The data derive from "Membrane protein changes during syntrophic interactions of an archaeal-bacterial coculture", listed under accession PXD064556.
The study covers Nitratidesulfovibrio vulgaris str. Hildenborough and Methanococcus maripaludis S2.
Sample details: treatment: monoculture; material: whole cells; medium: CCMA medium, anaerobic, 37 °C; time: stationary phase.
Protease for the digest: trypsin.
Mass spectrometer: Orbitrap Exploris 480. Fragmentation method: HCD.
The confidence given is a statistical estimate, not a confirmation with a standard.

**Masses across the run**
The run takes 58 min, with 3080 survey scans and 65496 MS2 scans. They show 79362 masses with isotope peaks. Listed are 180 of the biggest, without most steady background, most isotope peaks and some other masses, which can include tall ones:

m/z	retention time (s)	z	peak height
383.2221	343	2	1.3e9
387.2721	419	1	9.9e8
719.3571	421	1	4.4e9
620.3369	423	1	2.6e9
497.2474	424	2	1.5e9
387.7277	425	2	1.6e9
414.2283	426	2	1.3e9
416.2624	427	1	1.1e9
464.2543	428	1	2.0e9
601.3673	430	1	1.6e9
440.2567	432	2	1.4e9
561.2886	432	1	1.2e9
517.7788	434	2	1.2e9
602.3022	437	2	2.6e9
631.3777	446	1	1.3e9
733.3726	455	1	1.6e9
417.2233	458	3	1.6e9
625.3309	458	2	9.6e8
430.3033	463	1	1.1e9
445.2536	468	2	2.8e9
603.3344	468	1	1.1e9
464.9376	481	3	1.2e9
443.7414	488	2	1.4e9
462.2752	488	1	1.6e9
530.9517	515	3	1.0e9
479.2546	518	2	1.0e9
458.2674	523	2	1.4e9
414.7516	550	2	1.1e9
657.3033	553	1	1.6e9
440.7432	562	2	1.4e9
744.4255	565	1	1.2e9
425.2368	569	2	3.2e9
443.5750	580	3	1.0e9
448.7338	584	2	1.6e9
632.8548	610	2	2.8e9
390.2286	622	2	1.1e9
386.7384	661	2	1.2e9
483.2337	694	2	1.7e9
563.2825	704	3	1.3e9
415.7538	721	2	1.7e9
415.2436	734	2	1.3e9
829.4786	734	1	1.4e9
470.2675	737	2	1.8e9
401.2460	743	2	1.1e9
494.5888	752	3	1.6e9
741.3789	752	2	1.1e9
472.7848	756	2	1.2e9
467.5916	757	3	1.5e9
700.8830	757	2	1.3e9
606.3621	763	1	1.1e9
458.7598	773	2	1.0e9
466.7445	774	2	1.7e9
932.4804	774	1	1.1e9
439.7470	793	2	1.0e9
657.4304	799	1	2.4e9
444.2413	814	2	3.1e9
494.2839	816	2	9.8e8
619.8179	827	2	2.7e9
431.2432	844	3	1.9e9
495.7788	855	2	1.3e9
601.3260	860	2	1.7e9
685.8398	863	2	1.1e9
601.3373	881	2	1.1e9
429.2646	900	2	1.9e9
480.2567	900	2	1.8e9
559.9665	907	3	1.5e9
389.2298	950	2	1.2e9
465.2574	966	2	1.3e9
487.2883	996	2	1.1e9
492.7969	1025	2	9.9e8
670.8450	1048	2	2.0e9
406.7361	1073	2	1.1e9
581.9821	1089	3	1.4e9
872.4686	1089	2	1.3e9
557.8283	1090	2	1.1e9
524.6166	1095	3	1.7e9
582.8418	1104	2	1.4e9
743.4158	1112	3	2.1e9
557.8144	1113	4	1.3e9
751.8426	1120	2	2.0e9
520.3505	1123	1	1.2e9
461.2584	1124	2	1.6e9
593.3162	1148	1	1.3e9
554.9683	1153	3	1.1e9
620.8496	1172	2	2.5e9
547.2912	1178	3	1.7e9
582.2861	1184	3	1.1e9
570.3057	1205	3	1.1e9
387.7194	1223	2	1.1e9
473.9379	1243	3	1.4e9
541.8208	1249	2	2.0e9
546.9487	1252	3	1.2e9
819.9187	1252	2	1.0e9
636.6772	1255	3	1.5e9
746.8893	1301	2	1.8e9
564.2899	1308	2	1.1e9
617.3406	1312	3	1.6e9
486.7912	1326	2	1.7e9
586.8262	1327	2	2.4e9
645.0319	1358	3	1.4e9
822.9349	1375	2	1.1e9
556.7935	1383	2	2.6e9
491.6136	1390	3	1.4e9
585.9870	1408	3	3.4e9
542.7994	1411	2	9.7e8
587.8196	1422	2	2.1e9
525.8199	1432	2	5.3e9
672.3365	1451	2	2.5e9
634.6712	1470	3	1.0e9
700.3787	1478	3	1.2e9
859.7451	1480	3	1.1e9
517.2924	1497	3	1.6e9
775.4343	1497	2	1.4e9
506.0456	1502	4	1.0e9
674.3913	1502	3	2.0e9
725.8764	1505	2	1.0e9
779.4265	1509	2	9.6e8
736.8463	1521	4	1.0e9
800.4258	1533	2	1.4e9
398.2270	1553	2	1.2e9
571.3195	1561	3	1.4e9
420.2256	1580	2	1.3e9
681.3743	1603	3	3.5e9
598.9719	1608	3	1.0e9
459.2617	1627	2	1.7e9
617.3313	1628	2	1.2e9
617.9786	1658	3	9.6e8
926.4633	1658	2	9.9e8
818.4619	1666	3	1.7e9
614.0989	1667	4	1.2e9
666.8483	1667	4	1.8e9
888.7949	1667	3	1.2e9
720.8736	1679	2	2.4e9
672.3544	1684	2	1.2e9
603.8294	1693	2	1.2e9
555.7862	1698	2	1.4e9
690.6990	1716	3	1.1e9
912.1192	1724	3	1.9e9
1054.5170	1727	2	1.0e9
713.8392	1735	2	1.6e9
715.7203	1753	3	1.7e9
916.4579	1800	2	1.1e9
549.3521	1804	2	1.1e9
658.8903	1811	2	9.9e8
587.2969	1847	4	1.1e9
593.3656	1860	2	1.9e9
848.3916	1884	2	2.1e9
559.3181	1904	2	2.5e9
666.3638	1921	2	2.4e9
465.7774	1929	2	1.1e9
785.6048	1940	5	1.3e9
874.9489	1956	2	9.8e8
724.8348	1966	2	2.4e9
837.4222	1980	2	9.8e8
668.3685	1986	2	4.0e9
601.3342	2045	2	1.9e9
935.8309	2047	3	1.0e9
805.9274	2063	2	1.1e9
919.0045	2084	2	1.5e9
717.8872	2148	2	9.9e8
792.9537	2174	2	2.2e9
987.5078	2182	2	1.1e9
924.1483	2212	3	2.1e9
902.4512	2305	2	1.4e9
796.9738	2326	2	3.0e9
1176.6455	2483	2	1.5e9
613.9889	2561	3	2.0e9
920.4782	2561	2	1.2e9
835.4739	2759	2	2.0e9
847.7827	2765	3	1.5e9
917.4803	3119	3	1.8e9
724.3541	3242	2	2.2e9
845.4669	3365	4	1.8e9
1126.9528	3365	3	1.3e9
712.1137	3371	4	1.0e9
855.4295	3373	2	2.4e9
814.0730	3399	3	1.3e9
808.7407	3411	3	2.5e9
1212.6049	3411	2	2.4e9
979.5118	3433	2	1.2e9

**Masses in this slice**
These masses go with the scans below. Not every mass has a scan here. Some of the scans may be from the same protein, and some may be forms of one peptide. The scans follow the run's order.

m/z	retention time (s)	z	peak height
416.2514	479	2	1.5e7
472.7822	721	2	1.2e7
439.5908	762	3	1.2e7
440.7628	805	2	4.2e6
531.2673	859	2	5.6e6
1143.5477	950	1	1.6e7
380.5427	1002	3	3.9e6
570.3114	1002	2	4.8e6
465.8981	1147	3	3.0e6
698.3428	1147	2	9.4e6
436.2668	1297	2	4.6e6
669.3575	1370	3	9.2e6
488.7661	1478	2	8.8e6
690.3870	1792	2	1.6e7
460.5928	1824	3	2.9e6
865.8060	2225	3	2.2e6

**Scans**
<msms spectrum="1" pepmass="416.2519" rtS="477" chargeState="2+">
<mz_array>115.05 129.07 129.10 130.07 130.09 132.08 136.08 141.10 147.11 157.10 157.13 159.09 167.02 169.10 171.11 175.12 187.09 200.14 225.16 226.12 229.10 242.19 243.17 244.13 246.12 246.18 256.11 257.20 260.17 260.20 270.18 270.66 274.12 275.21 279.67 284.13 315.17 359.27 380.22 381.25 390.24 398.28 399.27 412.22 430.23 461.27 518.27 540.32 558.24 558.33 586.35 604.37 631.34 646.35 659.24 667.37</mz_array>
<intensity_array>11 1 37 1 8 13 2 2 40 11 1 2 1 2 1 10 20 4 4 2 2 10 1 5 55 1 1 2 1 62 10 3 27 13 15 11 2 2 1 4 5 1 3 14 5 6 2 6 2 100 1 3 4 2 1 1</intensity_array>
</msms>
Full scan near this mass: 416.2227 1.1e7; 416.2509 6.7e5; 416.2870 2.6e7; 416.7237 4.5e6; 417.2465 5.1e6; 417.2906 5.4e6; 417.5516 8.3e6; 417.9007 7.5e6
Proposed sequence: NIEISKK (very low, 30%) / NLTIDKK (very low, 20%) / NLESLKK (very low, 5%) / none of these (low, 45%)
Ions assigned for the first candidate: y1-H2O at 129.10, y1-NH3 at 130.09, y1 at 147.11, a2 at 200.14, y2-H2O at 257.20, y2 at 275.21, y5-H2O at 586.35, y5 at 604.37, b6-H2O at 667.37

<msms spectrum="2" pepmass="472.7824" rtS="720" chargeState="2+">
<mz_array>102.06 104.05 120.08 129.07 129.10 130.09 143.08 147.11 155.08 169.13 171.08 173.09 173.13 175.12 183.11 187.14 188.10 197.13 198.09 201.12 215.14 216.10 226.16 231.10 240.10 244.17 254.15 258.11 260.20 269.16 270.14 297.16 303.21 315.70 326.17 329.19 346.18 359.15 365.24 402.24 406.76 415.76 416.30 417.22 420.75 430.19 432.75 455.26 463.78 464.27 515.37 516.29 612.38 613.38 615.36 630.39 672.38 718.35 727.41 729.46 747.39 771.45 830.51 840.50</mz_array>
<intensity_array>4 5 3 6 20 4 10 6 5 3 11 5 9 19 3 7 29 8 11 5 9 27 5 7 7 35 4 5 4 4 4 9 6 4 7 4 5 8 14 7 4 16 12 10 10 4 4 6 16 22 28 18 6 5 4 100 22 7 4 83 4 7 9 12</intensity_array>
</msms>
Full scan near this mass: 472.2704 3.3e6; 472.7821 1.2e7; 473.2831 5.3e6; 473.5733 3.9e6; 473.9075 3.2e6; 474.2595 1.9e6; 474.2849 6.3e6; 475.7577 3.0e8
Proposed sequence: NTVDVLKR (very high, 99%)
Ions assigned: internal TV-CO at 173.13, y1 at 175.12, internal TV-H2O at 183.11, a2 at 188.10, b2-H2O at 198.09, internal TV at 201.12, b2 at 216.10, b3-H2O at 297.16, y2 at 303.21, y5^2+ at 315.70, y6^2+ at 365.24, y7-H2O^2+ at 406.76, y7^2+ at 415.76, b4 at 430.19, p-H2O^2+ at 463.78, p-NH3^2+ at 464.27, y4 at 515.37, y5-H2O at 612.38, y5 at 630.39, y6 at 729.46, y7 at 830.51
Likely co-fragmented peptide: ATVGVVAGGGR (2+), giving b2 at 173.09, b4 at 329.19, y4 at 346.18, y5 at 417.22, y6 at 516.29, y7 at 615.36, y8 at 672.38, y9 at 771.45

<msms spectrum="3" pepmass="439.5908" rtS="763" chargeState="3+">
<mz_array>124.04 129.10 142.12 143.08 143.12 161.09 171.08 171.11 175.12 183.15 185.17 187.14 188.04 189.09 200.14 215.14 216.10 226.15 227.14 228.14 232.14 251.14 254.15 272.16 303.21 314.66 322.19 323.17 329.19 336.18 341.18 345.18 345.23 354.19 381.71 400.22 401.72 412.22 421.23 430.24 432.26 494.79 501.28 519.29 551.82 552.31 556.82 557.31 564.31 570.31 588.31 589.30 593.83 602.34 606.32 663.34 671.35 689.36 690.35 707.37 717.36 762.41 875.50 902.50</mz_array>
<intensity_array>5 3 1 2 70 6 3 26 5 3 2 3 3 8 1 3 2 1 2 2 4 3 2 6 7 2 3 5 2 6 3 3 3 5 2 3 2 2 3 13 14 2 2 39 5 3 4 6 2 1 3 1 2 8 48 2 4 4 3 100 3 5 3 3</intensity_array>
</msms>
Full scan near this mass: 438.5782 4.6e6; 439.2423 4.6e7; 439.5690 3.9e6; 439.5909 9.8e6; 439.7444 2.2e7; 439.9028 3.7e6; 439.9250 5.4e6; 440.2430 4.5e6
Proposed sequence: LTNLLSEKDKR (high, 90%)
Ions assigned: y1 at 175.12, a2 at 187.14, b2 at 215.14, y2 at 303.21, b3 at 329.19, y6^2+ at 381.71, y8^2+ at 494.79, y9^2+ at 551.82, y10-NH3^2+ at 593.83, y10^2+ at 602.34, y6 at 762.41, y7 at 875.50

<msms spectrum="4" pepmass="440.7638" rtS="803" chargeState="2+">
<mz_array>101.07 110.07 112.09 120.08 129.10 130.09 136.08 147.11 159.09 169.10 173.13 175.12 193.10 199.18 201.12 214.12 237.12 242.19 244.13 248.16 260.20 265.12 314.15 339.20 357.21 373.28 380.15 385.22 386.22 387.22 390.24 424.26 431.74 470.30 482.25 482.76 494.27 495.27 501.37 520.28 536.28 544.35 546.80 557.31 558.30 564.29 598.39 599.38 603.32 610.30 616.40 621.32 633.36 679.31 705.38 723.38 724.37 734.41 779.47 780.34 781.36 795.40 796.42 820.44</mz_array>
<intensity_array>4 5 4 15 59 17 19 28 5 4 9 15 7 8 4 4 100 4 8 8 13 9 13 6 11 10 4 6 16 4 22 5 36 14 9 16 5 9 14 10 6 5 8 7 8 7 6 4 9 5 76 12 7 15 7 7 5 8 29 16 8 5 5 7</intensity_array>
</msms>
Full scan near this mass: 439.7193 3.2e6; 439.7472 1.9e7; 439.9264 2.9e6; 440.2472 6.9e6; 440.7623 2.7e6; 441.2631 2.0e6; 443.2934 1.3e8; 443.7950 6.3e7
Proposed sequence: TYDKLLK (very high, 99%)
Ions assigned: y1-H2O at 129.10, y1-NH3 at 130.09, immonium Y at 136.08, y1 at 147.11, a2 at 237.12, y2-H2O at 242.19, internal DK at 244.13, y2 at 260.20, b2 at 265.12, internal DKL at 357.21, y3 at 373.28, b3 at 380.15, y6^2+ at 390.24, internal DKLL at 470.30, y4 at 501.37, internal YDKL at 520.28, y5-H2O at 598.39, y5-NH3 at 599.38, b5-H2O at 603.32, y5 at 616.40, b5 at 621.32, b6 at 734.41, y6 at 779.47

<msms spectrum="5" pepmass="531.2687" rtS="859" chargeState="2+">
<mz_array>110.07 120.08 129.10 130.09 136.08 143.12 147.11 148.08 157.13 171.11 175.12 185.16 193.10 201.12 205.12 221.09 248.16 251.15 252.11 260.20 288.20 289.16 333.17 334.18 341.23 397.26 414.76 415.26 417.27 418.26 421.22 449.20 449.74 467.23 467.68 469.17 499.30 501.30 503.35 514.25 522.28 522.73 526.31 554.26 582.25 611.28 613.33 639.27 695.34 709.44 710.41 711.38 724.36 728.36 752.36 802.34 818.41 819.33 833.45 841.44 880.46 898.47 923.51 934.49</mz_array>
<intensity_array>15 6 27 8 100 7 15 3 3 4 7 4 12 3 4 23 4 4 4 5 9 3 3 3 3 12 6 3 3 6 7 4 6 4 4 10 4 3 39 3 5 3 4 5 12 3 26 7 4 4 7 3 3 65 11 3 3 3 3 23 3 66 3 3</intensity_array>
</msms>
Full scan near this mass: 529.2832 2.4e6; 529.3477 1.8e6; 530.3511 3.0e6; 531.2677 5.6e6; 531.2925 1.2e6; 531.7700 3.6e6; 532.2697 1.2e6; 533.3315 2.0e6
Proposed sequence: YGIDSEHLK (very high, 99%)
Ions assigned: immonium H at 110.07, y1-H2O at 129.10, y1-NH3 at 130.09, immonium Y at 136.08, internal GI-CO at 143.12, y1 at 147.11, internal GI at 171.11, a2 at 193.10, b2 at 221.09, internal HL at 251.15, y2 at 260.20, b3 at 334.18, y3 at 397.26, y7^2+ at 421.22, b4 at 449.20, y8^2+ at 449.74, internal SEHL at 467.23, internal DSEH at 469.17, y5 at 613.33, y6 at 728.36, b7 at 802.34, y7 at 841.44, y8-H2O at 880.46, y8 at 898.47

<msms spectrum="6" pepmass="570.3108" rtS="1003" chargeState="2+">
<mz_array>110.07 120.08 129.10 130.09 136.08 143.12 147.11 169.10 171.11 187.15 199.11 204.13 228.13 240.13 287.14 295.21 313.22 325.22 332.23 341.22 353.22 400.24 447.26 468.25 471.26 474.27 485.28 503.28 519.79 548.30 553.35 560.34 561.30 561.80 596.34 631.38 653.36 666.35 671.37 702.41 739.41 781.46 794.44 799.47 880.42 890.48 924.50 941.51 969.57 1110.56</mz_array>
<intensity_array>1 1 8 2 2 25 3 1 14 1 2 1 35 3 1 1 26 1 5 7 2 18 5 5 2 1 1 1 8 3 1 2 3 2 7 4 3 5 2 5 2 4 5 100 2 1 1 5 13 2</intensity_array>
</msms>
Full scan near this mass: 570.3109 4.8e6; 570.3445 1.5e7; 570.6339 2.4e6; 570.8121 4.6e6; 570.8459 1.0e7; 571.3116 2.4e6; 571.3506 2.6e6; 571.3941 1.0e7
Proposed sequence: TPFKYENIK (very high, 99%)
Ions assigned: immonium F at 120.08, y1-H2O at 129.10, y1-NH3 at 130.09, immonium Y at 136.08, y1 at 147.11, a2 at 171.11, b2 at 199.11, y7^2+ at 471.26, y4 at 503.28, y8^2+ at 519.79, p-H2O^2+ at 561.30, p-NH3^2+ at 561.80, y5 at 666.35, y6 at 794.44, b7 at 880.42, y7 at 941.51
Likely co-fragmented peptide: AVGIPAAIDKGK (2+), giving y2 at 204.13, b3 at 228.13, y3 at 332.23, b4 at 341.22, y4 at 447.26, y5 at 560.34, y6 at 631.38, y7 at 702.41, y8 at 799.47, y10 at 969.57

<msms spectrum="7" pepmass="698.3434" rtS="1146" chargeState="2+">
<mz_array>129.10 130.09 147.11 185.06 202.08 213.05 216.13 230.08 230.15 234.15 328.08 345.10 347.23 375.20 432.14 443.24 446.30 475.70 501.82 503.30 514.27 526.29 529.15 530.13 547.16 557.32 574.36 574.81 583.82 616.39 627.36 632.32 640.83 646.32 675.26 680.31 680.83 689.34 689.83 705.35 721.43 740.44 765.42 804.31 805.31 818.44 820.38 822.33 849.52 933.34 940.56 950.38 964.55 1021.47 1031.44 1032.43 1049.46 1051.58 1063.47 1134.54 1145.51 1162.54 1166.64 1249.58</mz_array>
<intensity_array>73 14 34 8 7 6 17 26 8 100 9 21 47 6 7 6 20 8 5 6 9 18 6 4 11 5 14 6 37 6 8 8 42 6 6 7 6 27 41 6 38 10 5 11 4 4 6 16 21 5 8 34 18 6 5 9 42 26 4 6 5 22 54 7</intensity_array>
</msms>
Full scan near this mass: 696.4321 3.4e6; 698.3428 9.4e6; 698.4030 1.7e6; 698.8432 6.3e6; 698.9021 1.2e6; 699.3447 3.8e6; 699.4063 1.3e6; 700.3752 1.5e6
Proposed sequence: DNDSDKFQVLSK (very high, 99%)
Ions assigned: y1-H2O at 129.10, y1-NH3 at 130.09, y1 at 147.11, a2 at 202.08, b2-NH3 at 213.05, y2-H2O at 216.13, b2 at 230.08, y2 at 234.15, b3-NH3 at 328.08, b3 at 345.10, y3 at 347.23, internal FQV at 375.20, b4 at 432.14, y4 at 446.30, b8^2+ at 475.70, internal KFQV at 503.30, y9^2+ at 526.29, b5-H2O at 529.15, b5-NH3 at 530.13, b5 at 547.16, y5 at 574.36, y10-H2O^2+ at 574.81, y11-NH3^2+ at 632.32, y11^2+ at 640.83, b6 at 675.26, p-H2O^2+ at 689.34, p-NH3^2+ at 689.83, y6 at 721.43, b7-H2O at 804.31, b7-NH3 at 805.31, b7 at 822.33, y7 at 849.52, b8 at 950.38, y8 at 964.55, b9-H2O at 1031.44, b9-NH3 at 1032.43, b9 at 1049.46, y9 at 1051.58, b10-NH3 at 1145.51, b10 at 1162.54, b11 at 1249.58
Likely co-fragmented peptide: TKPESILIAGPNR (2+), giving b2 at 230.15, y4 at 443.24, y5 at 514.27, y6 at 627.36, y7 at 740.44, y9 at 940.56

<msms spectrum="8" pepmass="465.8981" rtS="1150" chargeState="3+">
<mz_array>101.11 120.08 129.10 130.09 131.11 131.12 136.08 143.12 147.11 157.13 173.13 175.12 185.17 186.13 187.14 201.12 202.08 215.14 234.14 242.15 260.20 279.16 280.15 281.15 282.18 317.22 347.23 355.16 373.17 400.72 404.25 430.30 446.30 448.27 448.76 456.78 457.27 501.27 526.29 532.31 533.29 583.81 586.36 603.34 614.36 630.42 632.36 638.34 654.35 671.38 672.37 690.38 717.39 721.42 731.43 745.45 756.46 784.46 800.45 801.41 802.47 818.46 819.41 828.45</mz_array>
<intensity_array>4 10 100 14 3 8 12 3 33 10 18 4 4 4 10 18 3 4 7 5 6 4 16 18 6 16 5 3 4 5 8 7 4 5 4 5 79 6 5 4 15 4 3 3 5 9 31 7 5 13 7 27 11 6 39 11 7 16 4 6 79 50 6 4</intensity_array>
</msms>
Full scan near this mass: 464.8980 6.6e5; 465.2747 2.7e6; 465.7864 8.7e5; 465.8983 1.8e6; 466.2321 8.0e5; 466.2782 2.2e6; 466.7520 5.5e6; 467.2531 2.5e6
The same neutral mass as scan 7, in a different charge state and at about the same time. Recurring here: that scan's y1, y2, y3, y4, y6 and y9^2+.
Proposed sequence: DNDSDKFQVLSK (high, 90%)
Ions assigned: immonium K at 101.11, immonium F at 120.08, y1-H2O at 129.10, y1-NH3 at 130.09, y1 at 147.11, a2 at 202.08, y4-NH3^2+ at 215.14, y2 at 234.14, y3 at 347.23, y4 at 446.30, y9^2+ at 526.29, y10^2+ at 583.81, y6 at 721.42
Likely co-fragmented peptide: LSVVESGLK (2+), giving b2 at 201.12, y2 at 260.20, y3 at 317.22, y4 at 404.25, y5 at 533.29, y6 at 632.36, y7 at 731.43, y8 at 818.46

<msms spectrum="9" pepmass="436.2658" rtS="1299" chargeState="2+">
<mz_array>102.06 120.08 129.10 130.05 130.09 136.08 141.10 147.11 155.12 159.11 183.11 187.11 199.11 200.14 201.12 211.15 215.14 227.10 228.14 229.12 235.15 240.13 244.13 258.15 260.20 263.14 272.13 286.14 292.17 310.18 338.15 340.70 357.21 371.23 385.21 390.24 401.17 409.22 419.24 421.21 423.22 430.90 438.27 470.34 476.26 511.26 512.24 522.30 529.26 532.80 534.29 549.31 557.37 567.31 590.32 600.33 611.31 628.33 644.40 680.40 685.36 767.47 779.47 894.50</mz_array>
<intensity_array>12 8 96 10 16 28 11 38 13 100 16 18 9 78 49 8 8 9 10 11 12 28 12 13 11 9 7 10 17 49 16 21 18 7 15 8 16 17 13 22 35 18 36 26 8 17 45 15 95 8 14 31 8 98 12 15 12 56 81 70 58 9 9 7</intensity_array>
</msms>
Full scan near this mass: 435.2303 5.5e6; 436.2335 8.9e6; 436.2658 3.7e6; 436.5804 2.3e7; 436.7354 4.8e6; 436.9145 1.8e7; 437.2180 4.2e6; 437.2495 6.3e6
Proposed sequence: NISSPLLK (high, 85%) / none of these (very low, 15%)
Ions assigned: y1-H2O at 129.10, y1-NH3 at 130.09, y1 at 147.11, a2 at 200.14, b2 at 228.14, y2 at 260.20, y4 at 470.34, y5 at 557.37, y6 at 644.40
Likely co-fragmented peptide: KDLGDVLEKYK (3+), giving b2 at 244.13, y2 at 310.18, b3 at 357.21, y3 at 438.27, b5 at 529.26, y4 at 567.31, b6 at 628.33, y5 at 680.40, y6 at 779.47, y7 at 894.50

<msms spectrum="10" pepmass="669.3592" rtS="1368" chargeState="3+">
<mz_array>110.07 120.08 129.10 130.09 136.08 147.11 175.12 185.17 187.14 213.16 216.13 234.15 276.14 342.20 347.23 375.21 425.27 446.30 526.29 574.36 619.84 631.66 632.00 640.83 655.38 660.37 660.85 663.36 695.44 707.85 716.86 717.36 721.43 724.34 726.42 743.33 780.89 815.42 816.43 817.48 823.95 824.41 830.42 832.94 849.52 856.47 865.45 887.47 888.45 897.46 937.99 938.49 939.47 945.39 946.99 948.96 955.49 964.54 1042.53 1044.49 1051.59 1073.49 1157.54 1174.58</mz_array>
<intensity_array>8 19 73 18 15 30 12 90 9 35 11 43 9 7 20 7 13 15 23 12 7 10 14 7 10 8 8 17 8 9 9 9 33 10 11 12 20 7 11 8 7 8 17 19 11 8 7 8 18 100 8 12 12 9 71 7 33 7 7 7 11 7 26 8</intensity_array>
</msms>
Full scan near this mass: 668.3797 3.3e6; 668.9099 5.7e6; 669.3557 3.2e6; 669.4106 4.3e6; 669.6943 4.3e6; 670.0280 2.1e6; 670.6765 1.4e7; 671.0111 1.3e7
Compared with scan 8, the neutral mass is about 610.38 Da heavier. Recurring here: scan 8's y1, y2, y3, y4, y6 and y9^2+.
Proposed sequence: IVELRDNDSDKFQVLSK (very high, 99%)
Ions assigned: immonium F at 120.08, y1-H2O at 129.10, y1-NH3 at 130.09, y1 at 147.11, a2 at 185.17, b2 at 213.16, y2-H2O at 216.13, y2 at 234.15, internal FQ at 276.14, b3 at 342.20, y3 at 347.23, internal FQV at 375.21, y7^2+ at 425.27, y4 at 446.30, y9^2+ at 526.29, y5 at 574.36, y16^3+ at 631.66, y16^3+ isotope at 632.00, y11^2+ at 640.83, p-H2O^3+ at 663.36, b12-H2O^2+ at 707.85, b12^2+ at 716.86, b12^2+ isotope at 717.36, y6 at 721.43, b6 at 726.42, b13^2+ at 780.89, b14^2+ at 830.42, y14^2+ at 832.94, y7 at 849.52, y15-H2O^2+ at 888.45, y15^2+ at 897.46, y16-H2O^2+ at 937.99, y16-NH3^2+ at 938.49, y16^2+ at 946.99, b8 at 955.49, b9 at 1042.53, y9 at 1051.59, b10 at 1157.54

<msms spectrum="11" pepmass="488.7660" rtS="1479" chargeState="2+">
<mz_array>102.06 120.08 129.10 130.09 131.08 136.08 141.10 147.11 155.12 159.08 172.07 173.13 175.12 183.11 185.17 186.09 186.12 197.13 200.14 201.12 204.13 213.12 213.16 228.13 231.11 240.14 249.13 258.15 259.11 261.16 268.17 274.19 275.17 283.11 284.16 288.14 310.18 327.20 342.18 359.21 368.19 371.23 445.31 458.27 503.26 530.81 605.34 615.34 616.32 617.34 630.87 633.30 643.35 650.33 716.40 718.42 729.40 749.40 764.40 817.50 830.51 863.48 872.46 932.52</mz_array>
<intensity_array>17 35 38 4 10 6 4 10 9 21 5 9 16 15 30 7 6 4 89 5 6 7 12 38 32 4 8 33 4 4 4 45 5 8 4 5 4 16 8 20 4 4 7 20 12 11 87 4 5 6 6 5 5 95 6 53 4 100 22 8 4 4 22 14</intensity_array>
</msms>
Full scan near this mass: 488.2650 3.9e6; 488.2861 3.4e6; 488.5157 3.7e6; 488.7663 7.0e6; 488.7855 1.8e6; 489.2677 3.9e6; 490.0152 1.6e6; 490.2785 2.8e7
Proposed sequence: NLVFNDVR (very high, 99%)
Ions assigned: immonium F at 120.08, y1 at 175.12, internal LV-CO at 185.17, a2 at 200.14, internal LV at 213.16, b2 at 228.13, y2 at 274.19, b3-NH3 at 310.18, b3 at 327.20, y4 at 503.26, y5-NH3 at 633.30, y5 at 650.33, y6 at 749.40

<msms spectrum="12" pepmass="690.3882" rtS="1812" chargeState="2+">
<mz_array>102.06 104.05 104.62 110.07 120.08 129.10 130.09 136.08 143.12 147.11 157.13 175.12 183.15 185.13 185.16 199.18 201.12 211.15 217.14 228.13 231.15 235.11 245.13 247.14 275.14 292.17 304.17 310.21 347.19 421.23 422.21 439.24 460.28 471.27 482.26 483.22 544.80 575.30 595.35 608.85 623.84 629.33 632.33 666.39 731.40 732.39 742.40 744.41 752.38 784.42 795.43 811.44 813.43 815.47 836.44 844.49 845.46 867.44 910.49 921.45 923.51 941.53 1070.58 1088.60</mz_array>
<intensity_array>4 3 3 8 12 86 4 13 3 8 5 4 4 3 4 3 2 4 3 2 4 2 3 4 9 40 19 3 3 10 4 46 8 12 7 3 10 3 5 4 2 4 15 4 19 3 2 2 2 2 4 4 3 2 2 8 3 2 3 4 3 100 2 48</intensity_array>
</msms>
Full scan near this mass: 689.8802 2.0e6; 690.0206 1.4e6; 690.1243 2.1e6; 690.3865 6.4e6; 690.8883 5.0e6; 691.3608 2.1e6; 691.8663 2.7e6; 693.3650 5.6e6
Proposed sequence: YKFPIVGDIAEK (very high, 99%)
Ions assigned: immonium E at 102.06, immonium F at 120.08, y1-H2O at 129.10, y1-NH3 at 130.09, immonium Y at 136.08, y1 at 147.11, internal IA-CO at 157.13, internal PI-CO at 183.15, internal IA at 185.13, internal PI at 211.15, internal FP-CO at 217.14, internal FP at 245.13, b2-NH3 at 275.14, b2 at 292.17, internal PIV at 310.21, y3 at 347.19, b3-H2O at 421.23, b3-NH3 at 422.21, b3 at 439.24, y4 at 460.28, y9^2+ at 471.27, internal PIVGD at 482.26, y10^2+ at 544.80, y5 at 575.30, internal PIVGDI at 595.35, y11^2+ at 608.85, y6 at 632.33, y7 at 731.40, y8 at 844.49, y9 at 941.53, y10 at 1088.60

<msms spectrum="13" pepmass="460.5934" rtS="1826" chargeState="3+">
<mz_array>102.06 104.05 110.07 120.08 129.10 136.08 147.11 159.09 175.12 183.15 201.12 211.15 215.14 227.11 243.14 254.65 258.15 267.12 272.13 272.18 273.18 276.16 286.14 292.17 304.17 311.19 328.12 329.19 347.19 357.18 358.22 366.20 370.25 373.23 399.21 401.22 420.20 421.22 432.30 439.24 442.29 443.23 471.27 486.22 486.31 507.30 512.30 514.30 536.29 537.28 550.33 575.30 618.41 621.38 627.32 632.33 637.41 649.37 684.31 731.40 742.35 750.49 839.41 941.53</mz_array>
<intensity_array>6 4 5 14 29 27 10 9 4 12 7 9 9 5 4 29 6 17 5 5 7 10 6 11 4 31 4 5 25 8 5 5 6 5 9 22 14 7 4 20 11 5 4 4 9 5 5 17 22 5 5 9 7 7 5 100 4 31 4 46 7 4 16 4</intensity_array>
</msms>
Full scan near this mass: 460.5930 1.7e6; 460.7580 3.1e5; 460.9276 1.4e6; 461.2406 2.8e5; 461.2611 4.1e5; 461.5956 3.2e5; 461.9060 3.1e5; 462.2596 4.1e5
The same neutral mass as scan 12, in a different charge state and at about the same time. Shared peaks include that scan's b3, y1, y3, y5, y6, y7, y9 and y9^2+.
Proposed sequence: YKFPIVGDIAEK (very high, 99%)
Ions assigned: immonium E at 102.06, immonium F at 120.08, y1-H2O at 129.10, immonium Y at 136.08, y1 at 147.11, internal PI-CO at 183.15, internal PI at 211.15, y2-H2O at 258.15, internal VGD at 272.13, y2 at 276.16, b2 at 292.17, y3 at 347.19, internal GDIA at 357.18, internal FPI at 358.22, y7^2+ at 366.20, internal KFP at 373.23, b3-H2O at 421.22, b3 at 439.24, y9^2+ at 471.27, b4 at 536.29, y5 at 575.30, a5 at 621.38, y6 at 632.33, b5 at 649.37, y7 at 731.40, y9 at 941.53

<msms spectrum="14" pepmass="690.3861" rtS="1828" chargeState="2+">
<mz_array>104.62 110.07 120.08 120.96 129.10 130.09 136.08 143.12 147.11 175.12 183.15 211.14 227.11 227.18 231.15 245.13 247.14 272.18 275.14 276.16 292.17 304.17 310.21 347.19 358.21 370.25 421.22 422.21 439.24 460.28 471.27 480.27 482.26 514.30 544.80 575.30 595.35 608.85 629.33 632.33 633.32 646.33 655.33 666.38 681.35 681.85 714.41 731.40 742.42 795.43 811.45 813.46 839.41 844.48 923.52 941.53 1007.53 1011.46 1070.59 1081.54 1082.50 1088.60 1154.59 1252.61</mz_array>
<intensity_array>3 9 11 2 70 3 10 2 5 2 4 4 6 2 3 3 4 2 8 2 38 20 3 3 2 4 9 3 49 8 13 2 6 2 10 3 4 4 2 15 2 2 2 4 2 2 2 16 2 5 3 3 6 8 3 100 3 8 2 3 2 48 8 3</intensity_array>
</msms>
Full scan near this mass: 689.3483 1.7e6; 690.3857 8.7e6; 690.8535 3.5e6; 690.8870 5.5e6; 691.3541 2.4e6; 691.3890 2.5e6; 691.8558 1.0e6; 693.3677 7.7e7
The same neutral mass as scan 13, at another charge and at about the same time. The peaks in common include scan 13's y1, y2, y3, y5, y6, y7, y9 and y9^2+.
Proposed sequence: YKFPIVGDIAEK (very high, 99%)
Ions assigned: immonium F at 120.08, y1-H2O at 129.10, y1-NH3 at 130.09, immonium Y at 136.08, y1 at 147.11, internal PI-CO at 183.15, internal PI at 211.14, internal FP at 245.13, b2-NH3 at 275.14, y2 at 276.16, b2 at 292.17, internal PIV at 310.21, y3 at 347.19, internal FPI at 358.21, b3-H2O at 421.22, b3 at 439.24, y4 at 460.28, y9^2+ at 471.27, internal PIVGD at 482.26, y10^2+ at 544.80, y5 at 575.30, y11^2+ at 608.85, y6 at 632.33, y7 at 731.40, y8 at 844.48, y9-H2O at 923.52, y9 at 941.53, y10-H2O at 1070.59, y10 at 1088.60

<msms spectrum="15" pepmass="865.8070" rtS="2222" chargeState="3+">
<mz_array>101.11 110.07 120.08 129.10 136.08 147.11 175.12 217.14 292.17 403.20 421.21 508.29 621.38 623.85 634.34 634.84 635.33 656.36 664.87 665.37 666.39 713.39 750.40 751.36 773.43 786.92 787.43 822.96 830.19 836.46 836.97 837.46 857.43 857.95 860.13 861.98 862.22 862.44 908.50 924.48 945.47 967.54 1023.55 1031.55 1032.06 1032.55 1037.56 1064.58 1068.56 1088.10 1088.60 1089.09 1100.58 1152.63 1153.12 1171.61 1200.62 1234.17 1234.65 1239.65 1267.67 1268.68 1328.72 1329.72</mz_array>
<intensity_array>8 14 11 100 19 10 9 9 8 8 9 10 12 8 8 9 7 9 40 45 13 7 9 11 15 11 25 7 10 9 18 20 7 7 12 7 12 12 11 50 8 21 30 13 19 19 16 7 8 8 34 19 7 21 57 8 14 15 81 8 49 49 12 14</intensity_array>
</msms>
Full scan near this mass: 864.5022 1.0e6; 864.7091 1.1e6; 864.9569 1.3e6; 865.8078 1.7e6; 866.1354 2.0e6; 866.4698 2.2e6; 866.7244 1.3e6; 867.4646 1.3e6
Proposed sequence: KYEIEIRPAIDPFVSSELGIYR (very high, 99%)
Ions assigned: a1 at 101.11, immonium F at 120.08, immonium Y at 136.08, y1 at 175.12, b2 at 292.17, b3-H2O at 403.20, b3 at 421.21, y4 at 508.29, y5 at 621.38, y11^2+ at 634.34, y11^2+ isotope at 634.84, b11-NH3^2+ at 656.36, b11^2+ at 664.87, b11^2+ isotope at 665.37, b12^2+ at 713.39, y6 at 750.40, b13^2+ at 786.92, b14^2+ at 836.46, y7 at 837.46, p-NH3^3+ at 860.13, y8 at 924.48, y9 at 1023.55, y18^2+ at 1031.55, y18^2+ isotope at 1032.06, y19^2+ at 1088.10, y20^2+ at 1152.63, y21^2+ at 1234.17, y11 at 1267.67, y11 isotope at 1268.68, b11 at 1328.72, b11 isotope at 1329.72

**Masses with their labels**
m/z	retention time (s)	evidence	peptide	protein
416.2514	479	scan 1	NIEISKK (only a guess)	-
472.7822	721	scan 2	NTVDVLKR	Uncharacterized protein (Q6LYN6)
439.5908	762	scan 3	LTNLLSEKDKR	Radical SAM core domain-containing protein (Q6LYA5)
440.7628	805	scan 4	TYDKLLK	DUF483 domain-containing protein (Q6LWV6)
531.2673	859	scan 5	YGIDSEHLK	DUF483 domain-containing protein (Q6LWV6)
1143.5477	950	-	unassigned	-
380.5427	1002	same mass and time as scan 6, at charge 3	TPFKYENIK	Radical SAM core domain-containing protein (Q6LYA5)
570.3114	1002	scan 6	TPFKYENIK	Radical SAM core domain-containing protein (Q6LYA5)
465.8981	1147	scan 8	DNDSDKFQVLSK	DUF483 domain-containing protein (Q6LWV6)
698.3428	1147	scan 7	DNDSDKFQVLSK	DUF483 domain-containing protein (Q6LWV6)
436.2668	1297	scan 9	NISSPLLK	Uncharacterized protein (Q6LYN6)
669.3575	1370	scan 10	IVELRDNDSDKFQVLSK	DUF483 domain-containing protein (Q6LWV6)
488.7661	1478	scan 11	NLVFNDVR	Radical SAM core domain-containing protein (Q6LYA5)
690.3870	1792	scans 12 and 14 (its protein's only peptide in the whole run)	YKFPIVGDIAEK	Conserved hypothetical archaeal protein (Q6LX12) (rests on one peptide)
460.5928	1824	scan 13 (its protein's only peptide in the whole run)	YKFPIVGDIAEK	Conserved hypothetical archaeal protein (Q6LX12) (rests on one peptide)
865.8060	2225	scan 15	KYEIEIRPAIDPFVSSELGIYR	DUF483 domain-containing protein (Q6LWV6)

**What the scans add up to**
- Scans 2 and 9: 2 peptides of Uncharacterized protein (MMP0954, Q6LYN6). These scans cover residues 17-24 and 73-80 of its 157 residues.
- Scans 3, 6 and 11: 3 peptides of Radical SAM core domain-containing protein (MMP1086, Q6LYA5). These scans cover residues 161-169, 172-182 and 287-294 of its 320 residues.
- Scans 4, 5, 7, 8, 10 and 15: 5 peptides of DUF483 domain-containing protein (MMP1598, Q6LWV6). These scans cover residues 10-26, 52-73, 100-108 and 151-157 of its 184 residues.